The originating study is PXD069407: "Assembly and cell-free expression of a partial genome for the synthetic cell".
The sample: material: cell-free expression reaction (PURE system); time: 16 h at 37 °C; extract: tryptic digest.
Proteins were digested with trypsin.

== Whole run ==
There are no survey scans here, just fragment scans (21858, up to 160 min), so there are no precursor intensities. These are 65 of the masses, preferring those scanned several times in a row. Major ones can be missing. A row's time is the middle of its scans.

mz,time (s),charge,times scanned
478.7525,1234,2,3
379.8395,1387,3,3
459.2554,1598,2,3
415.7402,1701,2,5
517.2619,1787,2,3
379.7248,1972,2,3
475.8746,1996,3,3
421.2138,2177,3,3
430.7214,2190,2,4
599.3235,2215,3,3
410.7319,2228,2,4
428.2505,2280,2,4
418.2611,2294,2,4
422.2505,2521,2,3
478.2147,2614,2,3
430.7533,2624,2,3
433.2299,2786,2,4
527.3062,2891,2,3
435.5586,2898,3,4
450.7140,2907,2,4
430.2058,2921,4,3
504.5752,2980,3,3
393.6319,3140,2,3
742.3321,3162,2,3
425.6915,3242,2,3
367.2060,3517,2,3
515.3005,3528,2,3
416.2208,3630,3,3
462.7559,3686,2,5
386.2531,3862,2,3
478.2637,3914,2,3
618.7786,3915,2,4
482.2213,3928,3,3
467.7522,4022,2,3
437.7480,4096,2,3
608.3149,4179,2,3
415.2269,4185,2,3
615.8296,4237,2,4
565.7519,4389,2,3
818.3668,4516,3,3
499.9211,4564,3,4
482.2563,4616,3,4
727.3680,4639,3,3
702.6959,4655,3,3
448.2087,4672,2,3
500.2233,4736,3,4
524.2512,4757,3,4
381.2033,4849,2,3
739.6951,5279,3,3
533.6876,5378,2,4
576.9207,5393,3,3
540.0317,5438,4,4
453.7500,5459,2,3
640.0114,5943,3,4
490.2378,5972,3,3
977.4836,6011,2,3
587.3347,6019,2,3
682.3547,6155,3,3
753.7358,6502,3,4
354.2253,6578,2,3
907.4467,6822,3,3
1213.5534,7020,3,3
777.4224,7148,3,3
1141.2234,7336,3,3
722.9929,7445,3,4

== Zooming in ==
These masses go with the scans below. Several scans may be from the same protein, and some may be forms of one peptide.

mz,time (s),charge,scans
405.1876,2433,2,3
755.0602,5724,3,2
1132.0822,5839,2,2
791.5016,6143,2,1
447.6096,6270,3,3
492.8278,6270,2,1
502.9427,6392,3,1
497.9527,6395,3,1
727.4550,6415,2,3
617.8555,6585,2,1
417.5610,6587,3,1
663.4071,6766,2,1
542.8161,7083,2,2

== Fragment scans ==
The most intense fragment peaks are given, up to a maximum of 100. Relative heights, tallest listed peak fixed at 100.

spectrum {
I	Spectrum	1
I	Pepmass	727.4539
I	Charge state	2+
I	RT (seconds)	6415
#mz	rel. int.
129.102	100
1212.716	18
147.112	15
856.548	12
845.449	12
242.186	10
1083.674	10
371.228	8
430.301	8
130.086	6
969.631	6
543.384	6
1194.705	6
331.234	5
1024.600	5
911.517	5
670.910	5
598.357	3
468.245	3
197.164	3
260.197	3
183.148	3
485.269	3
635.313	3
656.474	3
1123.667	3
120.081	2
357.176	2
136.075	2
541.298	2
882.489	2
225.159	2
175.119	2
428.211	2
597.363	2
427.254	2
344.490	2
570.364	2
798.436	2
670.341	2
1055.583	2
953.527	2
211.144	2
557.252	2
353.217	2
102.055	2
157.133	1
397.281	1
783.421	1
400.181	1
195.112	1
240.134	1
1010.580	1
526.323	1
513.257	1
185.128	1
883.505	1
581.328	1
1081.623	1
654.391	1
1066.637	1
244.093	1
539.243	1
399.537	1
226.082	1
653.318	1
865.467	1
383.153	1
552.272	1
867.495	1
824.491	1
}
Ion assignments: {"y1 +K": 147.112, "y2 +L": 260.197, "y3 +A": 331.234, "y4 +V": 430.301, "y5 +L": 543.384, "y6 +L": 656.474, "y8 +EA": 856.548, "y9 +L": 969.631, "y10 +N": 1083.674, "y11 +E": 1212.716, "y12++ +K": 670.910, "b2 +LK": 242.186, "b3 +E": 371.228, "b4 +N": 485.269, "b5 +L": 598.357, "b7 +EA": 798.436, "b8 +L": 911.517, "b9 +L": 1024.600, "b10 +V": 1123.667, "b11 +A": 1194.705, "b12++ +L": 654.391, "y1-H2O": 129.102, "y1-NH3": 130.086, "y10-NH3": 1066.637, "b2-NH3": 225.159, "b3-H2O": 353.217, "b4-NH3": 468.245, "b5-NH3": 581.328, "int AL-CO": 157.133, "int AL": 185.128, "int EN-H2O": 226.082, "int EN": 244.093, "int ENL": 357.176, "int ALLV": 397.281, "int LEAL": 427.254, "int NLEA": 428.211, "imm E": 102.055}
Hits:
  LKENLEALLVALK - 0.99
Protein: Large ribosomal subunit protein uL1 (rplA, P0A7L2, Escherichia coli)

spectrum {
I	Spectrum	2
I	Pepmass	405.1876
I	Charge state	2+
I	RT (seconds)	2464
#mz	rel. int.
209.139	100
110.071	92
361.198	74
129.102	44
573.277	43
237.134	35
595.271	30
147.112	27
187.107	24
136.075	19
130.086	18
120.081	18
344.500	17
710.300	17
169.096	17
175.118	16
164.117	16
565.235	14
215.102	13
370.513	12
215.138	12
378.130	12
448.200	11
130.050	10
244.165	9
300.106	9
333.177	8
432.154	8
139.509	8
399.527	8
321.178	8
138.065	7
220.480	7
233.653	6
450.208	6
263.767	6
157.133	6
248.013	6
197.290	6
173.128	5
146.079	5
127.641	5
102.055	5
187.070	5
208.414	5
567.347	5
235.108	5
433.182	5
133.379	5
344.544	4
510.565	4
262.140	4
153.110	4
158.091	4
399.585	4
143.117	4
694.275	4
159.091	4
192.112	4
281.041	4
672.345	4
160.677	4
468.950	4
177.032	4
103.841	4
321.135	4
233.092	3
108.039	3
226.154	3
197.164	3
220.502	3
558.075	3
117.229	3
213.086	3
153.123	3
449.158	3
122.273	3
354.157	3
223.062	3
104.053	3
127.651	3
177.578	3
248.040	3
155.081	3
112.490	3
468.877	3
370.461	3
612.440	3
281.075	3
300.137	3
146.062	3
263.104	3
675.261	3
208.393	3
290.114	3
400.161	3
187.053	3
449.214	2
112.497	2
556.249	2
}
Ion assignments: {"y1 +K": 147.112, "y2 +D": 262.140, "y3 +A": 333.177, "y4 +D": 448.200, "y5 +F": 595.271, "y6 +D": 710.300, "b2 +VD": 215.102, "y1-H2O": 129.102, "y1-NH3": 130.086, "a2": 187.107, "imm F": 120.081}
Hits:
  VDFDADK - 0.99
Protein: Large ribosomal subunit protein uL1 (rplA, P0A7L2, Escherichia coli)

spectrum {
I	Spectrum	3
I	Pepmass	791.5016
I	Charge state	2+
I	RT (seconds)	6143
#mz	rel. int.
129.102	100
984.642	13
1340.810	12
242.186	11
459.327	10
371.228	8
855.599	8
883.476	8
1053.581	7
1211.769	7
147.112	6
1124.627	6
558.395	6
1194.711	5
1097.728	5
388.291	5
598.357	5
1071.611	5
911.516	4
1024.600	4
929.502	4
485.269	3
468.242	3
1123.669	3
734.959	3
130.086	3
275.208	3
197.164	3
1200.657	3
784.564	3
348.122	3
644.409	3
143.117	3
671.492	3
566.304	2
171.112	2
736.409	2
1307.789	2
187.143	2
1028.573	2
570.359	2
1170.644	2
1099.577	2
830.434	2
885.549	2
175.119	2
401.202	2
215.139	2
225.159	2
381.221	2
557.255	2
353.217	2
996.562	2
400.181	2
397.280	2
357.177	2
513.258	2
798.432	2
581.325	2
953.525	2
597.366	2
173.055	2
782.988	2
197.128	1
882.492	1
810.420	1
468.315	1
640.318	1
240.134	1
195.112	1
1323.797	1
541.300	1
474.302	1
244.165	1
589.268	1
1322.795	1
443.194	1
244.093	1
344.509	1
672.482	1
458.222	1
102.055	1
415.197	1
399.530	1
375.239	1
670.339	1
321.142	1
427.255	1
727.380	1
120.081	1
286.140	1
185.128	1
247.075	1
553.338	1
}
Against scan 1, the neutral mass is about 128.10 Da heavier. Shared peaks include scan 1's b4, b5, b7, b8, b9, b10, b11 and y1. Shifted by that mass: scan 1's y2 to 388.291 (y3 here), y3 to 459.327 (y4 here), y4 to 558.395 (y5 here), y6 to 784.564 (y7 here), y8 to 984.642 (y9 here).
Ion assignments: {"y1 +K": 147.112, "y2 +K": 275.208, "y3 +L": 388.291, "y4 +A": 459.327, "y5 +V": 558.395, "y7 +LL": 784.564, "y8 +A": 855.599, "y9 +E": 984.642, "y10 +L": 1097.728, "y11 +N": 1211.769, "y12 +E": 1340.810, "y13++ +K": 734.959, "b2 +LK": 242.186, "b3 +E": 371.228, "b4 +N": 485.269, "b5 +L": 598.357, "b7 +EA": 798.432, "b8 +L": 911.516, "b9 +L": 1024.600, "b10 +V": 1123.669, "b11 +A": 1194.711, "b12 +L": 1307.789, "y1-H2O": 129.102, "y1-NH3": 130.086, "y12-H2O": 1322.795, "b2-NH3": 225.159, "b3-H2O": 353.217, "b4-NH3": 468.242, "b5-NH3": 581.325, "b10-H2O++": 553.338, "a5": 570.359, "precursor-NH3++": 782.988, "int VA-CO": 143.117, "int VA": 171.112, "int AL": 185.128, "int EN": 244.093, "int ENL": 357.177, "int ALLV": 397.280, "int LEAL": 427.255, "imm E": 102.055, "y12-H2O iso1": 1323.797}
Hits:
  LKENLEALLVALKK - 0.99
Protein: Large ribosomal subunit protein uL1 (rplA, P0A7L2, Escherichia coli)

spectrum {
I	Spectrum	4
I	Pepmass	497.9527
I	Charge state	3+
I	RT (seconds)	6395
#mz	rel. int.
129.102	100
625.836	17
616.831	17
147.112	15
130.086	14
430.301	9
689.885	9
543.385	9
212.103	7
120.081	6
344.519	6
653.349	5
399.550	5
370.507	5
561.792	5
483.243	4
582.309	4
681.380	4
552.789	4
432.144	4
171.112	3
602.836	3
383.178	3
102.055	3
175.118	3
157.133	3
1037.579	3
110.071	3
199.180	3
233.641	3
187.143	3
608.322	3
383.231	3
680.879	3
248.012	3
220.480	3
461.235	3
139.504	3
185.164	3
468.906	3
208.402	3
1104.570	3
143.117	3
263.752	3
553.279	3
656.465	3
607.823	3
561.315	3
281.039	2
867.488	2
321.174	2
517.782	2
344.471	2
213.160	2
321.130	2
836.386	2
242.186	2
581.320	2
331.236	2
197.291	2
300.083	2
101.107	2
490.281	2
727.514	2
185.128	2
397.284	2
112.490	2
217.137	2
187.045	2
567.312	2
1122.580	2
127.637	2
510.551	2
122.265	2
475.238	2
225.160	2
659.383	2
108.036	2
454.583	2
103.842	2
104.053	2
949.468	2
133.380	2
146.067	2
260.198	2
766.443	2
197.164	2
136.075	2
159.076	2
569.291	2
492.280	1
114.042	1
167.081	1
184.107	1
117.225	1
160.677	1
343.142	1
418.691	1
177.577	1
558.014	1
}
Against scan 1, the neutral mass is about 37.94 Da heavier. The peaks in common include scan 1's b2, y1, y2, y3, y4, y5 and y6. Shifted by that mass, divided by the ion's charge: that scan's b7 to 836.386, b8 to 949.468, y12++ to 689.885.
Ion assignments: {"y1 +K": 147.112, "y2 +L": 260.198, "y3 +A": 331.236, "y4 +V": 430.301, "y5 +L": 543.385, "y6 +L": 656.465, "y7 +A": 727.514, "y10++ +NLE(ca)": 561.315, "y11++ +E": 625.836, "y12++ +K": 689.885, "b2 +LK": 242.186, "b6++": 383.178, "b7 +A": 836.386, "b7++": 418.691, "b8 +L": 949.468, "b8++": 475.238, "b10++ +LV": 581.320, "b11++ +A": 616.831, "y1-H2O": 129.102, "y1-NH3": 130.086, "y12-H2O++": 680.879, "y12-NH3++": 681.380, "b2-NH3": 225.160, "b11-H2O++": 607.823, "b11-NH3++": 608.322, "precursor-NH3+++": 492.280, "int ALLV": 397.284, "imm K": 101.107, "imm E": 102.055}
Hits:
  LKENLEALLVALK + a calcium ion in place of two protons (+37.947 Da) (site open) - 0.90
Protein: Large ribosomal subunit protein uL1 (rplA, P0A7L2, Escherichia coli)

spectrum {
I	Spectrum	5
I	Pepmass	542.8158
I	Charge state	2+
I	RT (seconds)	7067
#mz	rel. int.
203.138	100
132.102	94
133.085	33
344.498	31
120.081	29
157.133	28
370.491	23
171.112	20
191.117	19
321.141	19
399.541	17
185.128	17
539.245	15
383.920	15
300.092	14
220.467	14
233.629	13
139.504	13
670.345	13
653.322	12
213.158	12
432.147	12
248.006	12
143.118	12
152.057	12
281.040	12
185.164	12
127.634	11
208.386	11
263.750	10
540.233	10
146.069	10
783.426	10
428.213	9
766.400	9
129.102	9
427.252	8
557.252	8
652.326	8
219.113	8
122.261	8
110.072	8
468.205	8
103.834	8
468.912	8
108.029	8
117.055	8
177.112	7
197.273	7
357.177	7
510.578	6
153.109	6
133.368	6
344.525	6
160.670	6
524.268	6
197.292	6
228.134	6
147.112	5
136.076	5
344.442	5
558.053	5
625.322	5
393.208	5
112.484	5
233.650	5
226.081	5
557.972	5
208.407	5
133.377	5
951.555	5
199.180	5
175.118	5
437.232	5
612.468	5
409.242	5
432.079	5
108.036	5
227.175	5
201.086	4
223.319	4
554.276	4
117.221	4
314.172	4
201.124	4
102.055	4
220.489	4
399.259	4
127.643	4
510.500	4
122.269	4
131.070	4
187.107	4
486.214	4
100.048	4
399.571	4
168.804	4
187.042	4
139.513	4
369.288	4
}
Ion assignments: {"y1 +L": 132.102, "y2 +A": 203.138, "b3 +ENL": 357.177, "b4 +E": 486.214, "b5 +A": 557.252, "b6 +L": 670.345, "b7 +L": 783.426, "y2-H2O": 185.128, "b2-H2O": 226.081, "b4-H2O": 468.205, "b5-H2O": 539.245, "b5-NH3": 540.233, "b6-H2O": 652.326, "b6-NH3": 653.322, "b7-NH3": 766.400, "a1": 102.055, "int LEA": 314.172, "int LEAL": 427.252, "int NLEA": 428.213}
Hits:
  ENLEALLVAL - 0.99
Protein: Large ribosomal subunit protein uL1 (rplA, P0A7L2, Escherichia coli)

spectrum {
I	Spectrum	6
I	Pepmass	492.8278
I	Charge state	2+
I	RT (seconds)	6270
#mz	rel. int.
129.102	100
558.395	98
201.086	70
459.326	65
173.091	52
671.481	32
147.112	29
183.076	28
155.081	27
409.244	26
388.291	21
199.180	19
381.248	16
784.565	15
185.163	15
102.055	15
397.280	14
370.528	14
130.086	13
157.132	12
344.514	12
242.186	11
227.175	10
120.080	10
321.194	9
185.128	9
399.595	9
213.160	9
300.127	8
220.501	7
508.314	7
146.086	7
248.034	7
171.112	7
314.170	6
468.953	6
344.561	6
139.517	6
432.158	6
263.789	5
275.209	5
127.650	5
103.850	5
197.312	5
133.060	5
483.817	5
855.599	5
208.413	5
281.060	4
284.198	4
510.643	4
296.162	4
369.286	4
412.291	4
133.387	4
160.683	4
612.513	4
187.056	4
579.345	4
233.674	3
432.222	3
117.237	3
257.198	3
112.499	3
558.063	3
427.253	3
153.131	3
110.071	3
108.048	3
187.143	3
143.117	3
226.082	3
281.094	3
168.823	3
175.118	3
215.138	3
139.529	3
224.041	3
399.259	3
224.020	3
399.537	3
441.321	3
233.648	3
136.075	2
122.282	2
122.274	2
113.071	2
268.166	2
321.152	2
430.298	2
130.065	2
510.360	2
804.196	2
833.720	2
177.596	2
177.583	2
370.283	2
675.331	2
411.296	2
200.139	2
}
Relative to scan 3, this peptide measures about 597.35 Da lighter. Recurring here: that scan's y1, y2, y3, y4, y5, y7 and y8. Shifted by that mass: that scan's b7 to 201.086 (b2 here), b8 to 314.170 (b3 here), b9 to 427.253 (b4 here).
Ion assignments: {"y1 +K": 147.112, "y2 +K": 275.209, "y3 +L": 388.291, "y4 +A": 459.326, "y5 +V": 558.395, "y6 +L": 671.481, "y7 +L": 784.565, "y8 +A": 855.599, "b2 +EA": 201.086, "b3 +L": 314.170, "b4 +L": 427.253, "y1-H2O": 129.102, "y1-NH3": 130.086, "y2-H2O": 257.198, "b2-H2O": 183.076, "b3-H2O": 296.162, "b4-H2O": 409.244, "b5-H2O": 508.314, "b6-H2O": 579.345, "a1": 102.055, "a2": 173.091, "a4": 399.259, "precursor-H2O++": 483.817, "int VA-CO": 143.117, "int AL-CO": 157.132, "int VA": 171.112, "int AL": 185.128, "int LV-CO": 185.163, "int LL-CO": 199.180, "int LV": 213.160, "int LL": 227.175, "int LK": 242.186, "int LVA": 284.198, "int ALLV": 397.280, "int VALK": 412.291}
Hits:
  EALLVALKK - 0.99
Protein: Large ribosomal subunit protein uL1 (rplA, P0A7L2, Escherichia coli)

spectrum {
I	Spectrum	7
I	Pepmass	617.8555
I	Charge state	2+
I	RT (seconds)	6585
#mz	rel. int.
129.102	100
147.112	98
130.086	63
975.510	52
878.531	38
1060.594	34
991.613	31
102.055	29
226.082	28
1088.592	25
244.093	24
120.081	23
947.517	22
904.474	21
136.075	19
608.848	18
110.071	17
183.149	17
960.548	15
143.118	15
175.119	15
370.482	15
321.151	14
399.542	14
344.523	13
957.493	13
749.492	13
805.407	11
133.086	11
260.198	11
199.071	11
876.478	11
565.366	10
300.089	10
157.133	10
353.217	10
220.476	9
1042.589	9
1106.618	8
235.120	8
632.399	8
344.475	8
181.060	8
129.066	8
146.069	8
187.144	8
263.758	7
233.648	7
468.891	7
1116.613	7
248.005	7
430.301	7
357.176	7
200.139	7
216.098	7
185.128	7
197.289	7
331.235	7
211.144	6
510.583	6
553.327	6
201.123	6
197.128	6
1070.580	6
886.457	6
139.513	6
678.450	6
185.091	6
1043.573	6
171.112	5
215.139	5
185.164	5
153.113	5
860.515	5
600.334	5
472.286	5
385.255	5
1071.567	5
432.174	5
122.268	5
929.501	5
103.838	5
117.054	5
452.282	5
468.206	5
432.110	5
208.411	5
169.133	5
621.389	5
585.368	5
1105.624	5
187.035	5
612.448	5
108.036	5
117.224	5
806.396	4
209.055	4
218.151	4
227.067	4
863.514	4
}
Ion assignments: -
Hits: unidentified

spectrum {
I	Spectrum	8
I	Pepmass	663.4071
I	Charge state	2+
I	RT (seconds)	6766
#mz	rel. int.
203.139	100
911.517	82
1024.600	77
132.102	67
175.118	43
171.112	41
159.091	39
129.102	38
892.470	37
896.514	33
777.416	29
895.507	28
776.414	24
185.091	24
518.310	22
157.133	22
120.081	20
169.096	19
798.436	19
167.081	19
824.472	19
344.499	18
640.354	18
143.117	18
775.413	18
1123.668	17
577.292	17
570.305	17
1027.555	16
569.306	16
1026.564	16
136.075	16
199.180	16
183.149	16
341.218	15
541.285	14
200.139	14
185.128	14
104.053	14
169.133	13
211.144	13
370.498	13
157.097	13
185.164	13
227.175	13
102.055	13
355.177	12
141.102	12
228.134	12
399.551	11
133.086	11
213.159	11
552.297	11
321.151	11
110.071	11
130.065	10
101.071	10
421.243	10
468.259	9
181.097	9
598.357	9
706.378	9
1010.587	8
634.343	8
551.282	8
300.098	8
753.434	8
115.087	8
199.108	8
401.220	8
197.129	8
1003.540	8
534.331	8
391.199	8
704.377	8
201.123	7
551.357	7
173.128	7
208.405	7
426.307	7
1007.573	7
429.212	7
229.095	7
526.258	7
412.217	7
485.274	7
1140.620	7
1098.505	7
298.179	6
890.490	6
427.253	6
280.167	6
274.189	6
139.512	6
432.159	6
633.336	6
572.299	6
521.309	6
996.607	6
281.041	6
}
Relative to scan 1, this peptide measures about 128.09 Da lighter. Shared peaks include that scan's b4, b5, b7, b8, b9 and b10. Shifted by that mass: scan 1's y2 to 132.102 (y1 here), y3 to 203.139 (y2 here).
Ion assignments: {"y1 +L": 132.102, "y2 +A": 203.139, "b4": 485.274, "b5 +L": 598.357, "b7 +EA": 798.436, "b8 +L": 911.517, "b9 +L": 1024.600, "b10 +V": 1123.668, "y2-H2O": 185.128, "b9-NH3": 1007.573, "a9": 996.607, "int LEAL": 427.253, "imm E": 102.055}
Hits:
  LKENLEALLVAL - 0.99
Protein: Large ribosomal subunit protein uL1 (rplA, P0A7L2, Escherichia coli)

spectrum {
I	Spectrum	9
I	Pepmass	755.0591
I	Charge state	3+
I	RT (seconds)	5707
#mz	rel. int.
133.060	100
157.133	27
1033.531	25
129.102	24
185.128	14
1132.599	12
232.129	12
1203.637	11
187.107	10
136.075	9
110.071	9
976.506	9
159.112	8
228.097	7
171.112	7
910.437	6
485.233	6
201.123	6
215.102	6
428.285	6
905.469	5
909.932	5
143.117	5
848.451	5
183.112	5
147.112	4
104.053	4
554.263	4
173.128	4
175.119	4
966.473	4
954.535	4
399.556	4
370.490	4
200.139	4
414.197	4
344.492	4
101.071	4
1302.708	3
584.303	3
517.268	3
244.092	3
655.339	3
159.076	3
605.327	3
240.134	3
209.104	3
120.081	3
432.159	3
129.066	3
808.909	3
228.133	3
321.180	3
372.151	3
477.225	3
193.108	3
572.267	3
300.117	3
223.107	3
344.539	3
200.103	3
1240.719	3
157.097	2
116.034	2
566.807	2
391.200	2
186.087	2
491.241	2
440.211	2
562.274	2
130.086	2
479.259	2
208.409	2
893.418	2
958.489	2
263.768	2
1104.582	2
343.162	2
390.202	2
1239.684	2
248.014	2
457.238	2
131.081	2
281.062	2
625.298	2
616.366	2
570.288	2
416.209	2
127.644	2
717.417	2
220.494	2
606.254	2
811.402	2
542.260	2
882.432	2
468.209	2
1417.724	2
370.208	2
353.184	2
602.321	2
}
Ion assignments: {"y1 +N": 133.060, "y2 +V": 232.129, "y4 +AS": 390.202, "y5 +S": 477.225, "b4": 428.285, "b6 +ST": 616.366, "b7 +T": 717.417, "b8 +M": 848.451, "b9 +G": 905.469, "b10 +A": 976.506, "b11 +G": 1033.531, "b11++": 517.268, "b12 +V": 1132.599, "b12++": 566.807, "b13 +A": 1203.637, "b13++": 602.321, "b14 +V": 1302.708, "b15 +D": 1417.724, "b17++ +QA": 808.909, "y1-NH3": 116.034, "y2-NH3": 215.102, "b10-H2O": 958.489, "int GA": 129.066, "int GV-CO": 129.102, "int SA-CO": 131.081, "int VA-CO": 143.117, "int GV": 157.097, "int SA": 159.076, "int VS-CO": 159.112, "int VA": 171.112, "int SI-CO": 173.128, "int SI-H2O": 183.112, "int GAG": 186.087, "int VS": 187.107, "int QA": 200.103, "int SI": 201.123, "int AGV": 228.133, "int DQ": 244.092, "int VDQ": 343.162, "int QAGL": 370.208, "int DQAG": 372.151, "int AVDQ": 414.197, "imm Q": 101.071, "imm M": 104.053}
Hits:
  KVSISTTMGAGVAVDQAGLSASVN - 0.99
Protein: Large ribosomal subunit protein uL1 (rplA, P0A7L2, Escherichia coli)

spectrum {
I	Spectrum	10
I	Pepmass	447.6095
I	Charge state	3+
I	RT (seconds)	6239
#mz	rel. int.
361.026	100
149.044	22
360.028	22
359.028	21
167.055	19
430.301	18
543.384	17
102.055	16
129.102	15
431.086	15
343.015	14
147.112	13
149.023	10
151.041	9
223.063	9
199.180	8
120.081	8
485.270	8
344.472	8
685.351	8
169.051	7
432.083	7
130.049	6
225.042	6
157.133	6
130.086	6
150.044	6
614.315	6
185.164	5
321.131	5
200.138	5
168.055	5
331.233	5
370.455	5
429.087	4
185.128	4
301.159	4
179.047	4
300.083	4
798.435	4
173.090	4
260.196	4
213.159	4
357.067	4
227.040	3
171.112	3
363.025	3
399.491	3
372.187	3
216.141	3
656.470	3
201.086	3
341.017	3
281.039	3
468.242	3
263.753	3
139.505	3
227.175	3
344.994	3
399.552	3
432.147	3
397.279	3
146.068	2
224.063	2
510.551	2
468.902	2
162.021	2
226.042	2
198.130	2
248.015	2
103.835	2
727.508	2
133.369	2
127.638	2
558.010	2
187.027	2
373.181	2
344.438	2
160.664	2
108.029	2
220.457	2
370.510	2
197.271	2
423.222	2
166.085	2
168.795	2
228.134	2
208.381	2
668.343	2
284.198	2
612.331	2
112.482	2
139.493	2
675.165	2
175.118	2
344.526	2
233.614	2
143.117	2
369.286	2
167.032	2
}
Compared with scan 1, the neutral mass is about 113.09 Da lighter. Shared peaks include scan 1's y1, y2, y3, y4, y5 and y6. Moved by the same mass: that scan's b4 to 372.187 (b3 here), b5 to 485.270 (b4 here), b7 to 685.351 (b6 here), b8 to 798.435 (b7 here).
Ion assignments: {"y1 +K": 147.112, "y2 +L": 260.196, "y3 +A": 331.233, "y4 +V": 430.301, "y5 +L": 543.384, "y6 +L": 656.470, "y7 +A": 727.508, "b3 +KEN": 372.187, "b4 +L": 485.270, "b5 +E": 614.315, "b6 +A": 685.351, "b7 +L": 798.435, "y1-H2O": 129.102, "y1-NH3": 130.086, "b4-NH3": 468.242, "imm E": 102.055}
Hits:
  KENLEALLVALK - 0.99
Protein: Large ribosomal subunit protein uL1 (rplA, P0A7L2, Escherichia coli)

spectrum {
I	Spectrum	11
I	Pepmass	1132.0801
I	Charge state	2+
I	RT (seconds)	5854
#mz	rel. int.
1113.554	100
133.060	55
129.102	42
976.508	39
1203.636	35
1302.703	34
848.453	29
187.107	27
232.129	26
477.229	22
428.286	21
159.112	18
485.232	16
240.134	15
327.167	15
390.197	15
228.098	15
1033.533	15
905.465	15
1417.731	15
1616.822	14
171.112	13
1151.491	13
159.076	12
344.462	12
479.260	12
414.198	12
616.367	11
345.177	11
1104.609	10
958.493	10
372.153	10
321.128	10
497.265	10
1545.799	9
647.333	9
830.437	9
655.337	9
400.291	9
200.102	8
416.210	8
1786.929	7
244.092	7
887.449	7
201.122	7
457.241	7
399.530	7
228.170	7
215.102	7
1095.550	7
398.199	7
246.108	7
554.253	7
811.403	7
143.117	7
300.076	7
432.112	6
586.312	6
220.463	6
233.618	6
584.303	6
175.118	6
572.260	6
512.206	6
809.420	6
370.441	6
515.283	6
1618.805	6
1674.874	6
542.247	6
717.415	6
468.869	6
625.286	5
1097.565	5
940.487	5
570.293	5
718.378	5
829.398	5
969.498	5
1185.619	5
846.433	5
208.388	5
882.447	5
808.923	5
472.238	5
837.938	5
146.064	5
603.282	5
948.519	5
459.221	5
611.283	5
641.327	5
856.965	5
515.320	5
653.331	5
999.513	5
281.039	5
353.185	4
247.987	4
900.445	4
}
Same neutral mass as scan 9, at another charge, but 2 min later. Recurring here: that scan's b13, b14, b15, b17++, y1, y2, y4 and y5.
Ion assignments: {"y1 +N": 133.060, "y2 +V": 232.129, "y4 +AS": 390.197, "y5 +S": 477.229, "y7 +GL": 647.333, "y8 +A": 718.378, "y9 +Q": 846.433, "b2 +KV": 228.170, "b4 +SI": 428.286, "b5 +S": 515.320, "b6 +T": 616.367, "b7 +T": 717.415, "b8 +M": 848.453, "b9 +G": 905.465, "b10 +A": 976.508, "b11 +G": 1033.533, "b13 +VA": 1203.636, "b14 +V": 1302.703, "b15 +D": 1417.731, "b16 +Q": 1545.799, "b17 +A": 1616.822, "b17++": 808.923, "b19 +GL": 1786.929, "y2-NH3": 215.102, "y5-H2O": 459.221, "y9-NH3": 829.398, "y12-H2O": 1113.554, "b8-H2O": 830.437, "b10-H2O": 958.493, "b13-H2O": 1185.619, "a4": 400.291, "a10": 948.519, "int VA-CO": 143.117, "int SA": 159.076, "int VS-CO": 159.112, "int VA": 171.112, "int VS": 187.107, "int QA": 200.102, "int SI": 201.122, "int SAS-H2O": 228.098, "int DQ": 244.092, "int SAS": 246.108, "int SASV": 345.177, "int DQAG": 372.153, "int AVDQ": 414.198, "b17++ iso1": 809.420}
Hits:
  KVSISTTMGAGVAVDQAGLSASVN - 0.99
Protein: Large ribosomal subunit protein uL1 (rplA, P0A7L2, Escherichia coli)

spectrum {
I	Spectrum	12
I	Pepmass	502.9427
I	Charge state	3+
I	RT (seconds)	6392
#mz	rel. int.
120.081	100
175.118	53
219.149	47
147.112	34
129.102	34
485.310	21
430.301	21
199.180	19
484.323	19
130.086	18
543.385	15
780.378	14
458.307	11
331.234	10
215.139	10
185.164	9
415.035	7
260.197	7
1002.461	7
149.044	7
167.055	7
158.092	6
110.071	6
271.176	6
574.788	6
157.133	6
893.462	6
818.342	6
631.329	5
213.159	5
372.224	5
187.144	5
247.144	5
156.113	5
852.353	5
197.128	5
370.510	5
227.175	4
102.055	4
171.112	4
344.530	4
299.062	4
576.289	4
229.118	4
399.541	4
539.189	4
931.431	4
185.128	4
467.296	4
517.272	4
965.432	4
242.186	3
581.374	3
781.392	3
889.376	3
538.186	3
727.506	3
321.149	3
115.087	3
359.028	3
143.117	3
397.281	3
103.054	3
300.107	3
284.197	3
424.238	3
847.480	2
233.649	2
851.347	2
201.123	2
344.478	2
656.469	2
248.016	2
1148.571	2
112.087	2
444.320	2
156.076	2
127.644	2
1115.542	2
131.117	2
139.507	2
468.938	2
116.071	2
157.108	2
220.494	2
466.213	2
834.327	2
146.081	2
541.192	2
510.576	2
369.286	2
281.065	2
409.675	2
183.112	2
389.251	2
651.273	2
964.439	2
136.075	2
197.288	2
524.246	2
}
Relative to scan 1, this peptide measures about 52.91 Da heavier. Recurring here: that scan's b2, y1, y2, y3, y4, y5 and y6. Shifted by that mass: scan 1's b4 to 538.186, b5 to 651.273, b7 to 851.347, b8 to 964.439.
Ion assignments: {"y1 +K": 147.112, "y2 +L": 260.197, "y3 +A": 331.234, "y4 +V": 430.301, "y5 +L": 543.385, "y6 +L": 656.469, "y7 +A": 727.506, "b2 +LK": 242.186, "b4 +E(fe)N": 538.186, "b5 +L": 651.273, "b7 +EA": 851.347, "b8 +L": 964.439, "y1-H2O": 129.102, "y1-NH3": 130.086, "b7-NH3": 834.327, "imm E": 102.055}
Hits:
  LKENLEALLVALK with an iron(III) ion in place of three protons (+52.911 Da) (unlocalised) - 0.90
Protein: Large ribosomal subunit protein uL1 (rplA, P0A7L2, Escherichia coli)

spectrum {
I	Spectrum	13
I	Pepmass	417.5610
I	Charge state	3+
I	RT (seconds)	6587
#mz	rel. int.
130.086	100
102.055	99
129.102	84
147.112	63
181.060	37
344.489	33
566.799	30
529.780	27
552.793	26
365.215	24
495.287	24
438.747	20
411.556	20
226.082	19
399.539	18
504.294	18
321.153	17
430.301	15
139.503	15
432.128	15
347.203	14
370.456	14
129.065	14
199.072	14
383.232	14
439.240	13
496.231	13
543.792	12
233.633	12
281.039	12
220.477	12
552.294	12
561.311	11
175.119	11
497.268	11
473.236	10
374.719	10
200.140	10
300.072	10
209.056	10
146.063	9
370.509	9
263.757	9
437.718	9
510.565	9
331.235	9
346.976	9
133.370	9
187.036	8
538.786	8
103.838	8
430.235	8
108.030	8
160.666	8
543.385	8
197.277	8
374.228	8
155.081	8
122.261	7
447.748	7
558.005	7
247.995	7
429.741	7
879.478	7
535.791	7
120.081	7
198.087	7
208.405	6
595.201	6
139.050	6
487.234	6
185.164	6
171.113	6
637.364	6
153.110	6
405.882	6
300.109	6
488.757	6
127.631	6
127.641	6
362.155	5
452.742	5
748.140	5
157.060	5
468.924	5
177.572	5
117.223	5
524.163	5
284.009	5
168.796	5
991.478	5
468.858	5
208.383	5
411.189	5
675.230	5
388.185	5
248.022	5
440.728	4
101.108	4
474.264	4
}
Compared with scan 4, this peptide measures about 241.18 Da lighter. Recurring here: scan 4's y1, y3, y4, y5 and y10++. Moved by the same mass: that scan's b7 to 595.201 (b5 here).
Ion assignments: {"y1 +K": 147.112, "y3 +AL": 331.235, "y4 +V": 430.301, "y5 +L": 543.385, "y8++ +E(ca)AL": 447.748, "y9++ +L": 504.294, "y10++ +N": 561.311, "b4": 524.163, "b5 +A": 595.201, "b9": 991.478, "y1-H2O": 129.102, "y1-NH3": 130.086, "y8-H2O++": 438.747, "y8-NH3++": 439.240, "y9-H2O++": 495.287, "y10-NH3++": 552.793, "b2-H2O": 226.082, "a1": 102.055, "precursor-H2O+++": 411.556, "imm K": 101.108}
Hits:
  ENLEALLVALK + a calcium ion in place of two protons (+37.947 Da) (site open) - 0.90
Protein: Large ribosomal subunit protein uL1 (rplA, P0A7L2, Escherichia coli)

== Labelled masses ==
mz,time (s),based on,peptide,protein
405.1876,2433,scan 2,VDFDADK,rplA
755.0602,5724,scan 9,KVSISTTMGAGVAVDQAGLSASVN,rplA
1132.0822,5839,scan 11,KVSISTTMGAGVAVDQAGLSASVN,rplA
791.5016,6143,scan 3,LKENLEALLVALKK,rplA
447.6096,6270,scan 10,KENLEALLVALK,rplA
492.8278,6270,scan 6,EALLVALKK,rplA
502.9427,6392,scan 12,LKENLEALLVALK with an iron(III) ion in place of three protons (+52.911 Da); the site is not settled,rplA
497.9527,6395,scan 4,"LKENLEALLVALK plus a calcium ion in place of two protons (+37.947 Da), site not determined",rplA
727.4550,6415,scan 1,LKENLEALLVALK,rplA
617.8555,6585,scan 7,no label,-
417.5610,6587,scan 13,ENLEALLVALK + a calcium ion in place of two protons (+37.947 Da) (site open),rplA
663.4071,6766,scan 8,LKENLEALLVAL,rplA
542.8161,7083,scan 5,ENLEALLVAL,rplA

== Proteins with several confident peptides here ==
- Scans 1, 2, 3, 4, 5, 6, 8, 9, 10, 11, 12 and 13: 9 peptides of Large ribosomal subunit protein uL1 (rplA, P0A7L2, Escherichia coli). These scans cover residues 178-198 and 211-234 of its 234 residues.